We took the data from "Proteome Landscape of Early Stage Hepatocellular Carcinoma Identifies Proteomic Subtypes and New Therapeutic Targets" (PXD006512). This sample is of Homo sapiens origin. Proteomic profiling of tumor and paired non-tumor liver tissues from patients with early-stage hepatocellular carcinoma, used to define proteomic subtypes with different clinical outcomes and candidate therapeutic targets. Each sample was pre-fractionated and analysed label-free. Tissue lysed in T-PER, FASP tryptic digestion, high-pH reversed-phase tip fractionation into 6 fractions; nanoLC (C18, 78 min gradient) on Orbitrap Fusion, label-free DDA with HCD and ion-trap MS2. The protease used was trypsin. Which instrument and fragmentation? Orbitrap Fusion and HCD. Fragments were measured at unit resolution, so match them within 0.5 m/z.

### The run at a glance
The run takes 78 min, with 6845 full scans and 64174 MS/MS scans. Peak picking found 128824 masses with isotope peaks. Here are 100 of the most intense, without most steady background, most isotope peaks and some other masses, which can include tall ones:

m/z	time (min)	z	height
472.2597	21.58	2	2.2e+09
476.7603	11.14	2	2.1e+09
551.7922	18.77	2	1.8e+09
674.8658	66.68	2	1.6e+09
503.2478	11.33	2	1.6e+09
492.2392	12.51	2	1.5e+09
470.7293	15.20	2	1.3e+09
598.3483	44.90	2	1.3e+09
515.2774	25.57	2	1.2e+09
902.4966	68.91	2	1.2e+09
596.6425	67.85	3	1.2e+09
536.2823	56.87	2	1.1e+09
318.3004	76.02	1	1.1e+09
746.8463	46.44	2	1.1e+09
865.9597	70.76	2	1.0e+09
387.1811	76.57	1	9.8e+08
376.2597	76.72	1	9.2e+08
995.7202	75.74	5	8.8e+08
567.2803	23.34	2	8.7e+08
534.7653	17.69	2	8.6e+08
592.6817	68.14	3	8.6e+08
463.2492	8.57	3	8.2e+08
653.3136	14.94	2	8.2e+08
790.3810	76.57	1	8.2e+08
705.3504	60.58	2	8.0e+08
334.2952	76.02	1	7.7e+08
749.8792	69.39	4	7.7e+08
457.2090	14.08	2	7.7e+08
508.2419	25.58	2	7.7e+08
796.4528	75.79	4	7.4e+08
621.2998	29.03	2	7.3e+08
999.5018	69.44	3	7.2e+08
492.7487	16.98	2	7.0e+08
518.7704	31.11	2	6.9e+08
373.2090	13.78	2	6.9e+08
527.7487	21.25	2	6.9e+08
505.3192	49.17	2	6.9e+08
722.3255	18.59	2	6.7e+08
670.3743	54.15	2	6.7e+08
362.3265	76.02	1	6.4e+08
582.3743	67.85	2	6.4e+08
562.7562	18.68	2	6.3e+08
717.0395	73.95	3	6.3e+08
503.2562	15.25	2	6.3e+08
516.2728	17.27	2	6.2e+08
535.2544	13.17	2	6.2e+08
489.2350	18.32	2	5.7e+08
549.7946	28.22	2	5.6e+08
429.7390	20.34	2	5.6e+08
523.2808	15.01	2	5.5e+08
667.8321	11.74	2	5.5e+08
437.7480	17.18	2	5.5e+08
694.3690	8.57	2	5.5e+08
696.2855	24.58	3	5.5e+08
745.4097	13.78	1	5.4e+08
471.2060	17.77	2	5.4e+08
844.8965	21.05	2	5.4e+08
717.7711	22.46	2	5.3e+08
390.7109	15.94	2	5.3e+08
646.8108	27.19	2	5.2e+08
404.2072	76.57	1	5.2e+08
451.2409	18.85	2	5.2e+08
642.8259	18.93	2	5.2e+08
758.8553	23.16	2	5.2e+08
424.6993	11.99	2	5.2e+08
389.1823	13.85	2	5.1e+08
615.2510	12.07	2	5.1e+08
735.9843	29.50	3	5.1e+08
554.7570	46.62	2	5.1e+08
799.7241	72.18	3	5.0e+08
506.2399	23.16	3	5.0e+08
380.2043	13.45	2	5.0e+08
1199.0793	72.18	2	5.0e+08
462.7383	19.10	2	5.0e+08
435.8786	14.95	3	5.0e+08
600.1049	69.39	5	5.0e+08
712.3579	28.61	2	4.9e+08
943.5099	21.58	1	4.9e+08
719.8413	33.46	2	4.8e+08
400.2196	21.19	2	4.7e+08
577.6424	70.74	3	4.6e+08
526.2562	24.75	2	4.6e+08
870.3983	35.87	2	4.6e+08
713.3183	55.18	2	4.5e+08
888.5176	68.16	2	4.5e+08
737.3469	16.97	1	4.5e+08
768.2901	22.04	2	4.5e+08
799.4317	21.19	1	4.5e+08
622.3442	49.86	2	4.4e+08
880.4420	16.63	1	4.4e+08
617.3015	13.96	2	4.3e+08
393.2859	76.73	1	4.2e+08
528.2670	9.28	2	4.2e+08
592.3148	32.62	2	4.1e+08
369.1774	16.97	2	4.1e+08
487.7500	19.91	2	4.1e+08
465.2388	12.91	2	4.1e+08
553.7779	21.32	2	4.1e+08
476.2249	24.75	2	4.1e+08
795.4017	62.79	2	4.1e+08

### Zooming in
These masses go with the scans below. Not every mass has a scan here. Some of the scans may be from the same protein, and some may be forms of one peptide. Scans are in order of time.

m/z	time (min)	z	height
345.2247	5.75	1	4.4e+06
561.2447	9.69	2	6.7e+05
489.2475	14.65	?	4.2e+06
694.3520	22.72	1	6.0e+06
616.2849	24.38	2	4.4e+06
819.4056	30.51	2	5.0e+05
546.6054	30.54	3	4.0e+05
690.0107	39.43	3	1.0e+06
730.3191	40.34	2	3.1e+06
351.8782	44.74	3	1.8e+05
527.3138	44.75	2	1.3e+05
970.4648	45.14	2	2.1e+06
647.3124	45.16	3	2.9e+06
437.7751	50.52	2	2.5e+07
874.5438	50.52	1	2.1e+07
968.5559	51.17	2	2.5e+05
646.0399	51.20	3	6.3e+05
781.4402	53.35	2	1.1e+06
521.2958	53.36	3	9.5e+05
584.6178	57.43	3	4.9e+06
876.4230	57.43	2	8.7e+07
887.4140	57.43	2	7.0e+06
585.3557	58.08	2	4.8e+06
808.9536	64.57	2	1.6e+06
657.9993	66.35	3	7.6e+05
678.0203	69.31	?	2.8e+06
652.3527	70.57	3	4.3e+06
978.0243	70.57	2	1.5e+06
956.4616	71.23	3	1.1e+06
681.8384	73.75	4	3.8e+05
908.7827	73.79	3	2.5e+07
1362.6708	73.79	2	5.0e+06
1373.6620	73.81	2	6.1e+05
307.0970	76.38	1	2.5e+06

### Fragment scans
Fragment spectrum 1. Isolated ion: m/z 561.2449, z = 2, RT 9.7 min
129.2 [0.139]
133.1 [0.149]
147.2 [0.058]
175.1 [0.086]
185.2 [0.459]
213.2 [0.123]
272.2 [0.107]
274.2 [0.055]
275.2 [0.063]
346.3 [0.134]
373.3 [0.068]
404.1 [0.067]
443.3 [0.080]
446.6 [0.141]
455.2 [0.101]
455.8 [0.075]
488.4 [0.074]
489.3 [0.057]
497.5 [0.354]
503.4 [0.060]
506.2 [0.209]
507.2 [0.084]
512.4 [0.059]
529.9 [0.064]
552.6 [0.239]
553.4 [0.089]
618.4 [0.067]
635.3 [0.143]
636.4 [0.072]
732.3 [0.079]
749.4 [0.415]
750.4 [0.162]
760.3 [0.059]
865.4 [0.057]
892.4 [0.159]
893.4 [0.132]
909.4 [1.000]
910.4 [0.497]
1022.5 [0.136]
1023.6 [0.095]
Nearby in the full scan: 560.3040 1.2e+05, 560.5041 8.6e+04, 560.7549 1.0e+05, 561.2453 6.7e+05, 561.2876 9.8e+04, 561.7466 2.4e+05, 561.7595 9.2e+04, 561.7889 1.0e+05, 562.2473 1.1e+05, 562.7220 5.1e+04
Fragment ions: 175.1 (y1), 185.2 (a2), 213.2 (b2), 272.2 (y2-17), 346.3 (y3), 373.3 (b3), 455.2 (y7^2+), 506.2 (y4), 507.2 (y4 iso1), 552.6 (prec-18^2+), 618.4 (y5-17), 635.3 (y5), 636.4 (y5 iso1), 732.3 (y6-17), 749.4 (y6), 750.4 (y6 iso1), 892.4 (y7-17), 909.4 (y7), 910.4 (y7 iso1), 1022.5 (y8), 1023.6 (y8 iso1)
Sequence: VLC(cam)NEC(cam)GNR (firm, 99%)

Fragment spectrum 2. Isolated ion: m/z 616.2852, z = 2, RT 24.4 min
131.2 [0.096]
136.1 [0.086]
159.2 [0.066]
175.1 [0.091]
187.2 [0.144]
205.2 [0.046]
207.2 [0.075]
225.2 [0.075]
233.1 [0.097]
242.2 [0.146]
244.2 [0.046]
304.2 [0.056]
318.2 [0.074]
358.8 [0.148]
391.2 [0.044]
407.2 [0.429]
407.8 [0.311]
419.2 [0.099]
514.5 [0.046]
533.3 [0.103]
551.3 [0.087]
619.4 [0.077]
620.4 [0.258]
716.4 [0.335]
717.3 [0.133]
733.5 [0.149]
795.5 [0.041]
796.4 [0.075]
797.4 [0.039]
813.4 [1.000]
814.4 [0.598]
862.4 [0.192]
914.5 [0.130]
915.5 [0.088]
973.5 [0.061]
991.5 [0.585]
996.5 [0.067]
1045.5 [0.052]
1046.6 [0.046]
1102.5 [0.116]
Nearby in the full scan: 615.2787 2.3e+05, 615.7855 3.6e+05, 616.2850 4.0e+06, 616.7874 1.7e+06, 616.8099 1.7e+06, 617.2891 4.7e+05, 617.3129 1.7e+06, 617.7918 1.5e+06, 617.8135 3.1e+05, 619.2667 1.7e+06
Fragment ions: 159.2 (a2), 175.1 (y1), 187.2 (b2), 304.2 (y2), 318.2 (b3), 358.8 (y6^2+), 391.2 (a4), 407.2 (y7^2+), 419.2 (b4), 619.4 (y5), 716.4 (y6), 717.3 (y6 iso1), 795.5 (y7-18), 796.4 (y7-17), 797.4 (y7-17 iso1), 813.4 (y7), 814.4 (y7 iso1), 914.5 (y8), 915.5 (y8 iso1), 1045.5 (y9)
Sequence: GEMTPPSVEER (firm, 99%)

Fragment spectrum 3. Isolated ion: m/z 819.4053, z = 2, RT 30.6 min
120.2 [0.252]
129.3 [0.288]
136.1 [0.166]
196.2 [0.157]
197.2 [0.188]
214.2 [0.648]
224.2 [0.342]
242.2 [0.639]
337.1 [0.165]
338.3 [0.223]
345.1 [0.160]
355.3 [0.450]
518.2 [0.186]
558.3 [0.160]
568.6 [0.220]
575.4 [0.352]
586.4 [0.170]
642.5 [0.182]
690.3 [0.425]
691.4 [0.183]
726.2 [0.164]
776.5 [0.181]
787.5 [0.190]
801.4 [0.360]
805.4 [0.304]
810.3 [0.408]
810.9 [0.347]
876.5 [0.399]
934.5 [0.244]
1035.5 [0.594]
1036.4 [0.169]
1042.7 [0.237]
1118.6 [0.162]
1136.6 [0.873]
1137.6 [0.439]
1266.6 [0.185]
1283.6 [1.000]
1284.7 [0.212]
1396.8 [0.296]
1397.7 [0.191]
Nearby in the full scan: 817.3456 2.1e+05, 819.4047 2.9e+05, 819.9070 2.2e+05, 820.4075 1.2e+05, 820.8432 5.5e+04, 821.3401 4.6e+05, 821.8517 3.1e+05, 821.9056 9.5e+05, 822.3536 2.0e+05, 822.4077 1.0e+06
Fragment ions: 120.2 (Imm-F), 129.3 (y1-18), 214.2 (a2), 224.2 (b2-18), 242.2 (b2), 337.1 (b3-18), 338.3 (b3-17), 355.3 (b3), 518.2 (y4 or y9^2+), 558.3 (y5-17), 575.4 (y5), 586.4 (b5-17), 642.5 (y11^2+), 690.3 (y6), 691.4 (y6 iso1), 805.4 (y7), 810.3 (prec-18^2+), 934.5 (y8), 1035.5 (y9), 1036.4 (y9 iso1), 1118.6 (y10-18), 1136.6 (y10), 1137.6 (y10 iso1), 1266.6 (y11-17), 1283.6 (y11), 1284.7 (y11 iso1), 1396.8 (y12), 1397.7 (y12 iso1)
Sequence: QLIFTTEDN(deam)GKENK (firm, 98%)

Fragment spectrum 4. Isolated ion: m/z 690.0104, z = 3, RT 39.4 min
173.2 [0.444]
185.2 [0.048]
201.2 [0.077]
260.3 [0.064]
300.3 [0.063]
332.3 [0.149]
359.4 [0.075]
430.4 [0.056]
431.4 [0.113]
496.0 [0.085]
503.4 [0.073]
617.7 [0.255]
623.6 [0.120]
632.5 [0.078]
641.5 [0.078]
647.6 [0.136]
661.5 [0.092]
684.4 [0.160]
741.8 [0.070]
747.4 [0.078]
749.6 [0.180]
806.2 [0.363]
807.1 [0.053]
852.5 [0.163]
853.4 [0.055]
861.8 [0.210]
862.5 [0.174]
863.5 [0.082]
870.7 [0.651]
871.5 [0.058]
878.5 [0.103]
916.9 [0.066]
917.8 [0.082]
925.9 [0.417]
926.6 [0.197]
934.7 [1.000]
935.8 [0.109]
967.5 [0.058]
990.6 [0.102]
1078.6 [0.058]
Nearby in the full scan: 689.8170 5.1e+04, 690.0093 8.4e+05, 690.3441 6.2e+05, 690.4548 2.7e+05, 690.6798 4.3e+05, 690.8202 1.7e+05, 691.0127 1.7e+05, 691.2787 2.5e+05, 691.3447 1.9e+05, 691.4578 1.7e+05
Fragment ions: 173.2 (a2), 201.2 (b2), 430.4 (a4), 496.0 (y8^2+), 503.4 (y4), 623.6 (y15^3+), 632.5 (y5), 641.5 (b16^3+), 661.5 (b11^2+), 684.4 (prec-18^3+), 747.4 (y6), 749.6 (y12^2+), 806.2 (y13^2+), 861.8 (y14-18^2+), 862.5 (y7), 863.5 (y7 iso1), 870.7 (y14^2+), 925.9 (y15-18^2+ or y15-17^2+), 934.7 (y15^2+), 990.6 (y8), 1078.6 (b9)
Sequence: SIQEIQELDKDDESLRK with a sodium ion in place of a proton (+21.982 Da); the site is not settled (good, 90%)

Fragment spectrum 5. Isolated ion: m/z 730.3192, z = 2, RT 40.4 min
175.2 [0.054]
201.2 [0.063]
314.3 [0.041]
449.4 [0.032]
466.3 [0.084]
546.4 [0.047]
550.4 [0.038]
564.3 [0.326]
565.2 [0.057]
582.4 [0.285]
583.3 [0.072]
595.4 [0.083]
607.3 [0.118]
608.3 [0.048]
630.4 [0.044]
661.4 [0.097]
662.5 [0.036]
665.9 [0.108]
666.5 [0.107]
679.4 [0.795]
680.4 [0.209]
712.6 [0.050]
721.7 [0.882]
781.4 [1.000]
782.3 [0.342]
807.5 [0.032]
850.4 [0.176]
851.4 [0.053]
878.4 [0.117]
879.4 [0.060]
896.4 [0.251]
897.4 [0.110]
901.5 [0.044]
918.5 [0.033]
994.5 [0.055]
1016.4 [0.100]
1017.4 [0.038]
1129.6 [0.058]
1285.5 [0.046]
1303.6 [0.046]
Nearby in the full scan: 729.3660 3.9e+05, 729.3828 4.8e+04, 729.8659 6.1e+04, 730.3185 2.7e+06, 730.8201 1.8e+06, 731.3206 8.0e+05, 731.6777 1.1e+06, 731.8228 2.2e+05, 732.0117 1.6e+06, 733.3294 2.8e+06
Fragment ions: none
Sequence: none found

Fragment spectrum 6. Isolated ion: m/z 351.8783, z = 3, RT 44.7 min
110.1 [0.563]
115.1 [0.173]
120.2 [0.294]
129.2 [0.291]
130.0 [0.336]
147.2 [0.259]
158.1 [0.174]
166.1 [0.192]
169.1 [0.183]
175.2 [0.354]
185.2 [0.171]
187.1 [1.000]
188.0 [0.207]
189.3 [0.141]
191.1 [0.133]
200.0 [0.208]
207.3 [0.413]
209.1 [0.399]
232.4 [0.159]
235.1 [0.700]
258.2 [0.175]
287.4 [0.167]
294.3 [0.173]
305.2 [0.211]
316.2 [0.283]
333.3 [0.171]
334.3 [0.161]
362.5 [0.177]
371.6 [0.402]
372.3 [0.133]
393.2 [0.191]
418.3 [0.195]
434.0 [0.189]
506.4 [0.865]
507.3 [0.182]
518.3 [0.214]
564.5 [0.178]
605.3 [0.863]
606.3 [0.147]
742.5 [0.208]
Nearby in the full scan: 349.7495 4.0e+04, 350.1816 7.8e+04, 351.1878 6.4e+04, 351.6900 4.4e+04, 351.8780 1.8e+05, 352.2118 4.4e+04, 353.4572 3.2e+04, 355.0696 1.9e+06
Fragment ions: 110.1 (Imm-H), 120.2 (Imm-F), 158.1 (y1-17), 175.2 (y1), 187.1 (a2), 305.2 (y2-17), 371.6 (y6^2+), 393.2 (y3), 506.4 (y4), 507.3 (y4 iso1), 605.3 (y5), 606.3 (y5 iso1), 742.5 (y6)
Sequence: TLPHVLAFR (firm, 98%)

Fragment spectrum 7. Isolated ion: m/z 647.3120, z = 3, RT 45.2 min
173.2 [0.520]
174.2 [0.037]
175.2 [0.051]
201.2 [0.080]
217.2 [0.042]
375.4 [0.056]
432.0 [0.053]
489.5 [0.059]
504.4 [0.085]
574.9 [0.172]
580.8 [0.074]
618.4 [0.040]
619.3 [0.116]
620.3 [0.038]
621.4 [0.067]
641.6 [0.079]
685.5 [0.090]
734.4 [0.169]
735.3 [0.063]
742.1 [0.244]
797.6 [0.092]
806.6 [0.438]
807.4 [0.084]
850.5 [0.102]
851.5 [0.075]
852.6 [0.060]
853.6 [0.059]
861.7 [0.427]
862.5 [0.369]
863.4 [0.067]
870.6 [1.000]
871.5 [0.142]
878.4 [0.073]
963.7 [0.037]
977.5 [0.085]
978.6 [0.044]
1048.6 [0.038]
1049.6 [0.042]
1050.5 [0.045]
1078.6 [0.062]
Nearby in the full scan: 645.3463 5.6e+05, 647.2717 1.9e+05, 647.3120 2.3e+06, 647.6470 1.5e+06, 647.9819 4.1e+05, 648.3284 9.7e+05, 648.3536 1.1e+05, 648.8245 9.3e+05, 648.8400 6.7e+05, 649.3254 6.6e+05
Against scan 4, this peptide measures about 128.10 Da lighter. Shared peaks include that scan's b2 and b9. Shifted by that mass: that scan's y4 to 375.4 (y3 here), y5 to 504.4 (y4 here), y6 to 619.3 (y5 here), y7 to 734.4 (y6 here), y8 to 862.5 (y7 here).
Fragment ions: 173.2 (a2), 175.2 (y1), 201.2 (b2), 375.4 (y3), 432.0 (y7^2+), 504.4 (y4), 574.9 (y14-18^3+), 619.3 (y5), 620.3 (y5 iso1), 621.4 (y10^2+), 641.6 (prec-18^3+), 685.5 (y11^2+), 734.4 (y6), 735.3 (y6 iso1), 742.1 (y12^2+), 797.6 (y13-18^2+), 806.6 (y13^2+), 850.5 (b7), 861.7 (y14-18^2+), 862.5 (y7), 863.4 (y7 iso1), 870.6 (y14^2+), 963.7 (b8), 977.5 (y8), 978.6 (y8 iso1), 1078.6 (b9)
Sequence: SIQEIQELDKDDESLR and a sodium ion in place of a proton (+21.982 Da), position not fixed by the fragments (good, 90%)

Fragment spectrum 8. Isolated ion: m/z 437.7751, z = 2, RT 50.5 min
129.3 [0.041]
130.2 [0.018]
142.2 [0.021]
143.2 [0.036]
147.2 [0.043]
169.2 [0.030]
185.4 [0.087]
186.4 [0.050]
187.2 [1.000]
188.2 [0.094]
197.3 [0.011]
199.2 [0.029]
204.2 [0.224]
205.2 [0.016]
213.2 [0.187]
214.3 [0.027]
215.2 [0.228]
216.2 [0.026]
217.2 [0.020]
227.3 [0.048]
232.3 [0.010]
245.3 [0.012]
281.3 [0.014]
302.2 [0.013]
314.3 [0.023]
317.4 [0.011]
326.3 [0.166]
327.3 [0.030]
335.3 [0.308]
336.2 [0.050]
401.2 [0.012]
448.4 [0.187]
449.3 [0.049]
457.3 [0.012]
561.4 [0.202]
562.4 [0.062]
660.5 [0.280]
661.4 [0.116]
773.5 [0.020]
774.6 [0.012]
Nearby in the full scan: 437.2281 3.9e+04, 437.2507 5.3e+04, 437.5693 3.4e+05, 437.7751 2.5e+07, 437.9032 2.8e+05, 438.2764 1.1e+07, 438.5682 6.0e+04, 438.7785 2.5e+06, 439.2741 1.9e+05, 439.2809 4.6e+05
Fragment ions: 129.3 (y1-18), 147.2 (y1), 187.2 (a2), 204.2 (y2), 215.2 (b2), 314.3 (b3), 335.3 (y3), 448.4 (y4), 449.3 (y4 iso1), 561.4 (y5), 562.4 (y5 iso1), 660.5 (y6), 661.4 (y6 iso1)
Sequence: TLVLLMGK (firm, 99%)

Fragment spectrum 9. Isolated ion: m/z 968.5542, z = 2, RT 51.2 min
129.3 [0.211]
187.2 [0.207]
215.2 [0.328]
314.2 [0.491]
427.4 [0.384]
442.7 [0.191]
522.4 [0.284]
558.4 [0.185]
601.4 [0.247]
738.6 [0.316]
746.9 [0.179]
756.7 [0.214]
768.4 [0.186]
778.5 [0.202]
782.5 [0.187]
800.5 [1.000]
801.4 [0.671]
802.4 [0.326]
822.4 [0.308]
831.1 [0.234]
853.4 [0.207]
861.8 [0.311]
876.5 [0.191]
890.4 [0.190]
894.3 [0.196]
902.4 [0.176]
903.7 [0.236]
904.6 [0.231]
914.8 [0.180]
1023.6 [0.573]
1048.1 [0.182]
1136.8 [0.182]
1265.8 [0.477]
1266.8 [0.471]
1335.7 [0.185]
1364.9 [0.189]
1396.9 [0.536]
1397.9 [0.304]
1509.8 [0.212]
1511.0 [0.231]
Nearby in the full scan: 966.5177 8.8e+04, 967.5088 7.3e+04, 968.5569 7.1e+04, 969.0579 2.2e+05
Against scan 8, this peptide measures about 1061.56 Da heavier. The peaks in common include scan 8's b2 and b3. Shifted by that mass: scan 8's y2 to 1265.8 (y12 here), y3 to 1396.9 (y13 here), y4 to 1509.8 (y14 here).
Fragment ions: 129.3 (y1-18), 187.2 (a2), 215.2 (b2), 314.2 (b3), 427.4 (b4), 522.4 (b5-18), 601.4 (y6), 738.6 (y7), 861.8 (y16^2+), 1023.6 (y10), 1265.8 (y12), 1266.8 (y12 iso1), 1335.7 (b12), 1364.9 (a13), 1396.9 (y13), 1397.9 (y13 iso1), 1509.8 (y14), 1511.0 (y14 iso1)
Sequence: TLVLLMGK(cam)EGVHGGLINK (fair, 70%)

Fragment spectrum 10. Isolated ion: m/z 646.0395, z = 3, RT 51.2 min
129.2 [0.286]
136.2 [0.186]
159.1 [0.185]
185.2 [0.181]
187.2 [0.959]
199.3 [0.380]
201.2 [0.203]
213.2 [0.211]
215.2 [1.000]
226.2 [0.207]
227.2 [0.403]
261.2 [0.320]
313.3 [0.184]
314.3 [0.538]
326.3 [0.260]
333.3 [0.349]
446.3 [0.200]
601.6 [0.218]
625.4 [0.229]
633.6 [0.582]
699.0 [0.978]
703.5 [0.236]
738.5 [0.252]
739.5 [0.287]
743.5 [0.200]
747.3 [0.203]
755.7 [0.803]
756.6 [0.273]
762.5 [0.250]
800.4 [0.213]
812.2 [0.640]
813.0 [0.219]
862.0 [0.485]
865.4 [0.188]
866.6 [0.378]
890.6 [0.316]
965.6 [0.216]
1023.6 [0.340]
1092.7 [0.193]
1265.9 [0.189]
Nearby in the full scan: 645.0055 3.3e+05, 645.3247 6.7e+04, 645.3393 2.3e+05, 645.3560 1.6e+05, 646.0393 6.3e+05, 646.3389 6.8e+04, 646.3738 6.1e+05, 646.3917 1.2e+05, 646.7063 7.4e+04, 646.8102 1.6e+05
Compared with scan 8, this peptide measures about 1061.56 Da heavier. Recurring here: that scan's b2 and b3. Moved by the same mass: scan 8's y2 to 1265.9 (y12 here).
Fragment ions: 129.2 (y1-18), 187.2 (a2), 215.2 (b2), 261.2 (y2), 314.3 (b3), 446.3 (b12^3+), 601.6 (y6), 633.6 (y12^2+), 699.0 (y13^2+), 738.5 (y7), 755.7 (y14^2+), 812.2 (y15^2+), 862.0 (y16^2+), 1023.6 (y10), 1265.9 (y12)
Sequence: TLVLLMGK(cam)EGVHGGLINK (fair, 70%)

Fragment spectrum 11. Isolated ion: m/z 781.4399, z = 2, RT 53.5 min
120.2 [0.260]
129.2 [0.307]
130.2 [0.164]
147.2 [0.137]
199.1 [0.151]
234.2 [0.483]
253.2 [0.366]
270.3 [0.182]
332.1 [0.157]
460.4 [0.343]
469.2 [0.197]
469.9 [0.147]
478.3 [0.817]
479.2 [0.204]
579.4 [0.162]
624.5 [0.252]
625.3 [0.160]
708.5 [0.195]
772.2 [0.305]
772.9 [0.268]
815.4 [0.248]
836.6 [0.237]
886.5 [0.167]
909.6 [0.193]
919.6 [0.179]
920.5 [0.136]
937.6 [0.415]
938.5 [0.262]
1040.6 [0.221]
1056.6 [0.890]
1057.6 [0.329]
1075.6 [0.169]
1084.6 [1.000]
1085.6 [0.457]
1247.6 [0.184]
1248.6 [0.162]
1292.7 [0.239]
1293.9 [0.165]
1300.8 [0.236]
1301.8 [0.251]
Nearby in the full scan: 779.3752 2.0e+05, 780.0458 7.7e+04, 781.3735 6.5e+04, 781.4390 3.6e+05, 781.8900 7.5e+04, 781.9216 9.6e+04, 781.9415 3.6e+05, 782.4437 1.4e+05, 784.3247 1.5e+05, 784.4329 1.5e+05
Fragment ions: 120.2 (Imm-F), 129.2 (y1-18), 147.2 (y1), 234.2 (y2), 253.2 (b2-17), 270.3 (b2), 478.3 (y4), 479.2 (y4 iso1), 579.4 (b5), 708.5 (b6), 772.2 (prec-18^2+), 836.6 (b7), 909.6 (a8), 919.6 (b8-18), 937.6 (b8), 938.5 (b8 iso1), 1084.6 (b9), 1085.6 (b9 iso1), 1292.7 (y11), 1300.8 (a11)
Sequence: IRPVIEQTFPFSK (firm, 99%)

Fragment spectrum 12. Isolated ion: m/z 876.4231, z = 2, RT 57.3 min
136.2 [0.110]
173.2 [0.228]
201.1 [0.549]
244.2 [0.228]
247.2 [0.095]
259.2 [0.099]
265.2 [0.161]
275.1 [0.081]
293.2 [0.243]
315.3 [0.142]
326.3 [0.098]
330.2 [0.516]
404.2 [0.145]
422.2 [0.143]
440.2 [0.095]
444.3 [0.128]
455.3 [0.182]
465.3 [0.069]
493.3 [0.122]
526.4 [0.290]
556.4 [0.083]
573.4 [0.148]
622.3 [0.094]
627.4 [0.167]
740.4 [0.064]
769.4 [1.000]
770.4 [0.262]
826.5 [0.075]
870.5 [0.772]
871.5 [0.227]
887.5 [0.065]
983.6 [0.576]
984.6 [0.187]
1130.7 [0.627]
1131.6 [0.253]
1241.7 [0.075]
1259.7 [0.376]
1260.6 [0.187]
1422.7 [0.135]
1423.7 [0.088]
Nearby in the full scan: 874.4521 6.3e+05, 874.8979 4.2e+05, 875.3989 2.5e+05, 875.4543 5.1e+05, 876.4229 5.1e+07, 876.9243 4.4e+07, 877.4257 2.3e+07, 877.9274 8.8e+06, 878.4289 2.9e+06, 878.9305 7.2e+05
Fragment ions: 136.2 (Imm-Y), 173.2 (a2), 201.1 (b2), 244.2 (y2), 315.3 (y3), 330.2 (b3), 444.3 (y4), 465.3 (a4), 493.3 (b4), 556.4 (y5-17), 573.4 (y5), 622.3 (b5), 769.4 (y7), 770.4 (y7 iso1), 870.5 (y8), 871.5 (y8 iso1), 983.6 (y9), 984.6 (y9 iso1), 1130.7 (y10), 1131.6 (y10 iso1), 1241.7 (y11-18), 1259.7 (y11), 1260.6 (y11 iso1), 1422.7 (y12), 1423.7 (y12 iso1)
Sequence: AEEYEFLTPVEEAPK (firm, 99%)

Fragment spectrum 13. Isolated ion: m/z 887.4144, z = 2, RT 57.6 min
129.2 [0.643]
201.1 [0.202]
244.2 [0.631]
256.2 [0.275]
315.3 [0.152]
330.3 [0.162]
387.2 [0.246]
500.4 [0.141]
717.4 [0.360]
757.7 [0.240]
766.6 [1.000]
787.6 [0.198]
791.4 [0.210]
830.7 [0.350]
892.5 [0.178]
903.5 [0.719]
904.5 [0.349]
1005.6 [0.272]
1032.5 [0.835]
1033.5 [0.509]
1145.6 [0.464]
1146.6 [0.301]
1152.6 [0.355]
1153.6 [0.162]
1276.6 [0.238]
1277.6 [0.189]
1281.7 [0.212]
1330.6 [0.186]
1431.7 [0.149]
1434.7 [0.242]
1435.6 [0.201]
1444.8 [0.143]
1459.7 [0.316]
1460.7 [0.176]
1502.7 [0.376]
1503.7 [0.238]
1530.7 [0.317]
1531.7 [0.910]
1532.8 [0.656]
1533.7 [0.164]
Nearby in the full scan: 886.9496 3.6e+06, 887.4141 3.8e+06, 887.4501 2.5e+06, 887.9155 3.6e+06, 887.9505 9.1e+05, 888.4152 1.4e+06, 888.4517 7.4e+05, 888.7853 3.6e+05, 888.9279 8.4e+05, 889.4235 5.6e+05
Compared with scan 12, this peptide measures about 21.98 Da heavier. Recurring here: scan 12's b2, b3, y2 and y3. Moved by the same mass: that scan's y11 to 1281.7, y12 to 1444.8.
Fragment ions: 129.2 (y1-18), 201.1 (b2), 244.2 (y2), 315.3 (y3), 330.3 (b3), 787.6 (y13^2+), 791.4 (b6), 1005.6 (b8), 1281.7 (y11), 1330.6 (b11), 1431.7 (a12), 1444.8 (y12), 1459.7 (b12), 1460.7 (b12 iso1), 1530.7 (b13)
Sequence: AEEYEFLTPVEEAPK with a sodium ion in place of a proton (+21.982 Da) (unlocalised) (good, 90%)

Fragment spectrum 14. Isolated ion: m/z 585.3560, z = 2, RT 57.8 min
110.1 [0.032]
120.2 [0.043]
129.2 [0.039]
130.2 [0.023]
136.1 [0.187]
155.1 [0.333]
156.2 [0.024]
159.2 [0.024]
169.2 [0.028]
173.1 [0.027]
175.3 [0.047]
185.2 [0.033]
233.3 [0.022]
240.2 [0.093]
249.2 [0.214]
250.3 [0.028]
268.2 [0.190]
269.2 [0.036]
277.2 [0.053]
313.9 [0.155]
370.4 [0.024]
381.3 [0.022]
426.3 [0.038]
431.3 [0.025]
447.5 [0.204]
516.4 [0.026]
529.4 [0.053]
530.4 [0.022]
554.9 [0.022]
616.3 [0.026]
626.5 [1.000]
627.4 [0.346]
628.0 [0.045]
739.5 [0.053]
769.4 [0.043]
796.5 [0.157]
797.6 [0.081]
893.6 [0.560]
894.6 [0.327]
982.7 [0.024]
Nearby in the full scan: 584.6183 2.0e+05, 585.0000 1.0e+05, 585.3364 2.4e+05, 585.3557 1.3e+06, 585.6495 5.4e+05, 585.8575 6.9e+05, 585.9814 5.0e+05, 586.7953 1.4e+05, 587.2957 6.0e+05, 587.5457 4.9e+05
Fragment ions: 136.1 (Imm-Y), 175.3 (y1), 249.2 (a2), 277.2 (b2), 313.9 (y6^2+), 431.3 (b4), 447.5 (y9^2+), 516.4 (a5), 529.4 (y5), 530.4 (y5 iso1), 626.5 (y6), 627.4 (y6 iso1), 739.5 (y7), 796.5 (y8), 797.6 (y8 iso1), 893.6 (y9), 894.6 (y9 iso1)
Sequence: LYPGIPAALVR (firm, 99%)

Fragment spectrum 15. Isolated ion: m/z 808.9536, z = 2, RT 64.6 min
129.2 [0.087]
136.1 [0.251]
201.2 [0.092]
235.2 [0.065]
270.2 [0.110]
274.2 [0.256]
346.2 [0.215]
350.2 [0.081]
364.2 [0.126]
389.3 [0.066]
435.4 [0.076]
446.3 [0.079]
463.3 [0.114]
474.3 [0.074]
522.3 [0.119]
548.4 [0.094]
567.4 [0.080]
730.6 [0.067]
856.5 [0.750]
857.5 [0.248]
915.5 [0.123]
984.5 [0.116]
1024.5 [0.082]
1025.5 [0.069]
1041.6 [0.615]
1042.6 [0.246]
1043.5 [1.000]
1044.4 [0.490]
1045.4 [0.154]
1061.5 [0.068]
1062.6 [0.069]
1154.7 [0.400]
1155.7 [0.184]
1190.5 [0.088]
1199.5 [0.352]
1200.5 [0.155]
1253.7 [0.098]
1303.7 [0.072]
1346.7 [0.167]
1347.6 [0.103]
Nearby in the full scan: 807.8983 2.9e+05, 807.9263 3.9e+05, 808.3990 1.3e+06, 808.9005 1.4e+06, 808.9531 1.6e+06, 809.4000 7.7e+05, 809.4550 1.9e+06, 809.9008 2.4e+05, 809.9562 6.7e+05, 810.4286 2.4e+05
Fragment ions: 136.1 (Imm-Y), 201.2 (b2), 274.2 (y2), 346.2 (b3-18), 364.2 (b3), 389.3 (y3), 435.4 (a4), 446.3 (b4-17), 463.3 (b4), 548.4 (a5), 856.5 (y8), 857.5 (y8 iso1), 915.5 (b9), 984.5 (y9), 1024.5 (y10-17), 1041.6 (y10), 1042.6 (y10 iso1), 1154.7 (y11), 1155.7 (y11 iso1), 1253.7 (y12)
Sequence: LSYVLGQPGLSLDVR (firm, 99%)

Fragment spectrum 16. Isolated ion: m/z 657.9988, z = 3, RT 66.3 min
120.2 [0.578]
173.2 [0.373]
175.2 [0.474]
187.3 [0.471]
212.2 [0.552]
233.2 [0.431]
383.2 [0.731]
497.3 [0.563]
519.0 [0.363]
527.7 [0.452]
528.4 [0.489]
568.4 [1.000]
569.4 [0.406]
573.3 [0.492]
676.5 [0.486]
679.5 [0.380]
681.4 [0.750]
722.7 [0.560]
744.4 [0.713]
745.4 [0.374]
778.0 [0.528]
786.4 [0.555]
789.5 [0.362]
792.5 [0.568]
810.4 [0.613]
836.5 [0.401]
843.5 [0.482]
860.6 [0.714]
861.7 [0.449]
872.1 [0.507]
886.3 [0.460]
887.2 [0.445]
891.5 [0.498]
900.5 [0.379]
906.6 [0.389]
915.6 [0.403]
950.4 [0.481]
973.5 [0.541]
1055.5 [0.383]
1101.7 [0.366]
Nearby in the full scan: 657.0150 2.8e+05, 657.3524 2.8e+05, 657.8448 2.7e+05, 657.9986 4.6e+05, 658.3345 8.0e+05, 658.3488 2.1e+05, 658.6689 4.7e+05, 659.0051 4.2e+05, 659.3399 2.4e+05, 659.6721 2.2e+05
Fragment ions: 175.2 (y1), 497.3 (b5), 681.4 (b7), 792.5 (y6), 810.4 (b8)
Sequence: (pyro)-QLSGQLAELKEQMTEQR (good, 90%)

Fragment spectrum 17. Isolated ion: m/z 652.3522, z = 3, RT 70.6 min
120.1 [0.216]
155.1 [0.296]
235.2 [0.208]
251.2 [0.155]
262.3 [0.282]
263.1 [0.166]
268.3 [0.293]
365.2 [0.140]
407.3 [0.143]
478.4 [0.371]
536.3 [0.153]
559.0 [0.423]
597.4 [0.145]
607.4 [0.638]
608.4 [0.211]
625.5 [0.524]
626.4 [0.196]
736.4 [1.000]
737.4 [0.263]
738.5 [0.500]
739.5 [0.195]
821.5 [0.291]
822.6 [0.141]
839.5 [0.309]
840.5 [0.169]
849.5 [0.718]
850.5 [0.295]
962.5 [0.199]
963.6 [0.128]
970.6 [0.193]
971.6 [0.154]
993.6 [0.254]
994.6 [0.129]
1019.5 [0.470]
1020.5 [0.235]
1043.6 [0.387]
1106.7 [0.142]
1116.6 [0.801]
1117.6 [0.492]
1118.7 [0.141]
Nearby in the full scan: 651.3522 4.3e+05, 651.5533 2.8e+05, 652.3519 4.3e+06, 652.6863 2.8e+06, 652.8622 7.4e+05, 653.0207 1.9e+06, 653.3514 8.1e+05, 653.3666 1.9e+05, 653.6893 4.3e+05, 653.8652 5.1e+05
Fragment ions: 120.1 (Imm-F), 251.2 (b2), 365.2 (b3), 407.3 (y3), 478.4 (b4), 536.3 (y4), 559.0 (y10^2+), 597.4 (a5), 607.4 (y5), 625.5 (b5), 626.4 (b5 iso1), 736.4 (y6), 737.4 (y6 iso1), 738.5 (b6), 821.5 (b7-18), 822.6 (b7-18 iso1), 839.5 (b7), 840.5 (b7 iso1), 849.5 (y7), 850.5 (y7 iso1), 962.5 (y8), 963.6 (y8 iso1), 993.6 (b9), 994.6 (b9 iso1), 1019.5 (y9), 1020.5 (y9 iso1), 1106.7 (b10), 1116.6 (y10), 1117.6 (y10 iso1)
Sequence: HLNLFLTPGLLEAETMR (firm, 99%)

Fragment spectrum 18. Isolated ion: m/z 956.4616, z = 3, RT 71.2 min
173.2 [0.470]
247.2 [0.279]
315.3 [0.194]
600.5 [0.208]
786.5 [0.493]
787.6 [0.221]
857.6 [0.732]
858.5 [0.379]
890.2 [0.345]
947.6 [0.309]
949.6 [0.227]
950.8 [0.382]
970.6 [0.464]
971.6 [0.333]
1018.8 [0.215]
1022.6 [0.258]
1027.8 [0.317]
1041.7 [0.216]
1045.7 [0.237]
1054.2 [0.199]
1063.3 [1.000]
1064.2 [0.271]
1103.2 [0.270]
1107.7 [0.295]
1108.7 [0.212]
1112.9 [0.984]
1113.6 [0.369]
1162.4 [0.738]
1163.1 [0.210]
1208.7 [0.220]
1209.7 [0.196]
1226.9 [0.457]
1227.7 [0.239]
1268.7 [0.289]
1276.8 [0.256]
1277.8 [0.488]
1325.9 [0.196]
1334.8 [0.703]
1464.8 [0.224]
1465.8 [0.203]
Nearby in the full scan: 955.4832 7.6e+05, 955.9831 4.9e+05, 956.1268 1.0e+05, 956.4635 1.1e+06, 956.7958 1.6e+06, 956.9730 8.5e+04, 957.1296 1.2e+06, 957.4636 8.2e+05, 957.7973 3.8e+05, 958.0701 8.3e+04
Fragment ions: 173.2 (a2), 315.3 (b3), 600.5 (y5), 786.5 (y6), 787.6 (y6 iso1), 857.6 (y7), 858.5 (y7 iso1), 890.2 (y23^3+), 947.6 (y16^2+), 949.6 (b17^2+), 950.8 (prec-18^3+), 970.6 (y8), 971.6 (y8 iso1), 1018.8 (y17-18^2+), 1027.8 (y17^2+), 1041.7 (b19^2+), 1054.2 (y18-18^2+), 1063.3 (y18^2+), 1107.7 (y9), 1108.7 (y9 iso1), 1112.9 (y19^2+), 1162.4 (y20^2+), 1208.7 (y10), 1209.7 (y10 iso1), 1226.9 (y21^2+)
Sequence: SINTEVVAC(cam)SVDSQFTHLAWINTPR + a sodium ion in place of a proton (+21.982 Da) (site open) (good, 90%)

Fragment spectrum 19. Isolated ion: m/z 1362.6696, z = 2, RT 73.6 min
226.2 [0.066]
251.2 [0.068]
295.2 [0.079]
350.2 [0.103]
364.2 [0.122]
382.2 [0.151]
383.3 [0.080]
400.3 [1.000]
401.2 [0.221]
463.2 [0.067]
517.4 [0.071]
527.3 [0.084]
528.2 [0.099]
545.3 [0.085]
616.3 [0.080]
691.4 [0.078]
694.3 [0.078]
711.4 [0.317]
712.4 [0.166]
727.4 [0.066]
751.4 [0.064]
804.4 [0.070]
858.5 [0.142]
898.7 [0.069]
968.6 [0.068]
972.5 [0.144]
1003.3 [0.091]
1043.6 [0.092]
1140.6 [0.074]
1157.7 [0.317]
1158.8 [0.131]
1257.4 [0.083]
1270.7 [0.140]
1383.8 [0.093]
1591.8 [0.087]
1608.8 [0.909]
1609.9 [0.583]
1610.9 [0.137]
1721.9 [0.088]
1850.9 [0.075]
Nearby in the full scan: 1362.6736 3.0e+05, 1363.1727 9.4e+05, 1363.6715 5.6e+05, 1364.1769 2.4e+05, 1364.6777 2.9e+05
Fragment ions: 295.2 (b2), 364.2 (b3-18), 382.2 (b3), 400.3 (y3), 401.2 (y3 iso1), 517.4 (a4), 527.3 (b4-18), 528.2 (b4-17), 545.3 (b4), 616.3 (a5), 694.3 (y6-17), 711.4 (y6), 712.4 (y6 iso1), 727.4 (b6-18), 858.5 (y7), 972.5 (y8), 1003.3 (b8), 1043.6 (y9), 1140.6 (y10-17), 1157.7 (y10), 1158.8 (y10 iso1), 1270.7 (y11), 1383.8 (y12), 1591.8 (y14-17), 1608.8 (y14), 1609.9 (y14 iso1), 1721.9 (y15), 1850.9 (y16)
Sequence: MYSYVTEELPQLINANFPVDPQR (firm, 99%)

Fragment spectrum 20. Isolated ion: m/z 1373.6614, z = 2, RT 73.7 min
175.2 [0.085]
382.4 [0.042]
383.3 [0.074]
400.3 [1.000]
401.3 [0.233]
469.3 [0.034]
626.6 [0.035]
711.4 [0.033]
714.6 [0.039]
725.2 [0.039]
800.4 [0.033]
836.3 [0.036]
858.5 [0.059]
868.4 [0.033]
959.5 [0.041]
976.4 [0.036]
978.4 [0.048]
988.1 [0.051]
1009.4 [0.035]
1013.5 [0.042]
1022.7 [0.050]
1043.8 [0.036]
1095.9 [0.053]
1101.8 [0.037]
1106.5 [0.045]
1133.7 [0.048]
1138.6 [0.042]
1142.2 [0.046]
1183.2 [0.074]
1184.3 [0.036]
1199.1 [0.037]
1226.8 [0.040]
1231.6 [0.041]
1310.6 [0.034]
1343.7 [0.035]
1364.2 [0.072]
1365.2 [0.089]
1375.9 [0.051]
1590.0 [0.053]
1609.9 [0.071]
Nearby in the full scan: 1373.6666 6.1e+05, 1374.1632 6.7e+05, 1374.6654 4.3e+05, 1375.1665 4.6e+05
Fragment ions: 175.2 (y1), 383.3 (y3-17), 400.3 (y3), 401.3 (y3 iso1), 626.6 (b5-18), 711.4 (y6), 858.5 (y7), 868.4 (a7), 1043.8 (y9), 1101.8 (y19^2+), 1138.6 (b9), 1183.2 (y20^2+), 1226.8 (y21^2+), 1590.0 (b13)
Sequence: MYSYVTEELPQLINANFPVDPQR with a sodium ion in place of a proton (+21.982 Da) (unlocalised) (tentative, 40%)

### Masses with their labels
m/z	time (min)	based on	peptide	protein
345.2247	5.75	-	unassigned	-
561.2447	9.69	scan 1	VLC(cam)NEC(cam)GNR	TCEA3
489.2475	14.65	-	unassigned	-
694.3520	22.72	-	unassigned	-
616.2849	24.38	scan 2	GEMTPPSVEER	ASPG
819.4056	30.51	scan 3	QLIFTTEDN(deam)GKENK	TSNAX
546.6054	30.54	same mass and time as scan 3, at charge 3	QLIFTTEDN(deam)GKENK	TSNAX
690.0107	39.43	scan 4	SIQEIQELDKDDESLRK plus a sodium ion in place of a proton (+21.982 Da), site not determined	ARHGDIA
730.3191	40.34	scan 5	unassigned	-
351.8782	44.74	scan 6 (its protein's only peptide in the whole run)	TLPHVLAFR	PGGHG (rests on one peptide)
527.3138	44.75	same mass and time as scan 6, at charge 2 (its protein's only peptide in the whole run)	TLPHVLAFR	PGGHG (rests on one peptide)
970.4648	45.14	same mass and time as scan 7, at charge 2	SIQEIQELDKDDESLR with a sodium ion in place of a proton (+21.982 Da); the site is not settled	ARHGDIA
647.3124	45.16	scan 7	SIQEIQELDKDDESLR + a sodium ion in place of a proton (+21.982 Da) (site open)	ARHGDIA
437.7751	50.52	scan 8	TLVLLMGK	PFN1
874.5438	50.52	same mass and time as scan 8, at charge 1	TLVLLMGK	PFN1
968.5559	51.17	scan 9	TLVLLMGK(cam)EGVHGGLINK (uncertain)	PFN1, if the peptide is right
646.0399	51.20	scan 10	TLVLLMGK(cam)EGVHGGLINK (uncertain)	PFN1, if the peptide is right
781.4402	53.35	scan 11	IRPVIEQTFPFSK	RTN4IP1
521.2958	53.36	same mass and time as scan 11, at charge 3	IRPVIEQTFPFSK	RTN4IP1
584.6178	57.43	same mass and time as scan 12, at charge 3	AEEYEFLTPVEEAPK	ARHGDIA
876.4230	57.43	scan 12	AEEYEFLTPVEEAPK	ARHGDIA
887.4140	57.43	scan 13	AEEYEFLTPVEEAPK + a sodium ion in place of a proton (+21.982 Da) (site open)	ARHGDIA
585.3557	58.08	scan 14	LYPGIPAALVR	ASPG
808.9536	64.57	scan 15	LSYVLGQPGLSLDVR	ASPG
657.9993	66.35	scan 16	(pyro)-QLSGQLAELKEQMTEQR	ITPR2
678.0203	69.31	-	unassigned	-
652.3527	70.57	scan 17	HLNLFLTPGLLEAETMR	ITPR2
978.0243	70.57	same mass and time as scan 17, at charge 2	HLNLFLTPGLLEAETMR	ITPR2
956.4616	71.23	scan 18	SINTEVVAC(cam)SVDSQFTHLAWINTPR with a sodium ion in place of a proton (+21.982 Da); the site is not settled	PRDX4
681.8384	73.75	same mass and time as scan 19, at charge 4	MYSYVTEELPQLINANFPVDPQR	ESD
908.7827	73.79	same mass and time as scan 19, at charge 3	MYSYVTEELPQLINANFPVDPQR	ESD
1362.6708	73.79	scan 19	MYSYVTEELPQLINANFPVDPQR	ESD
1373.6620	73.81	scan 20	MYSYVTEELPQLINANFPVDPQR, carrying a sodium ion in place of a proton (+21.982 Da) at an undetermined site (only a guess)	ESD, if the peptide is right
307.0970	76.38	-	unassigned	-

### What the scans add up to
- Scans 2, 14 and 15: 3 peptides of 60 kDa lysophospholipase (ASPG, Q86U10). These scans cover residues 243-253, 334-348 and 358-368 of its 573 residues.
- Scans 4, 7, 12 and 13: 3 peptides of Rho GDP-dissociation inhibitor 1 (ARHGDIA, P52565). These scans cover residues 34-50 and 153-167 of its 204 residues.
- Scans 16 and 17: 2 peptides of Inositol 1,4,5-trisphosphate-gated calcium channel ITPR2 (ITPR2, Q14571). These scans cover residues 1259-1275 and 2662-2678 of its 2701 residues.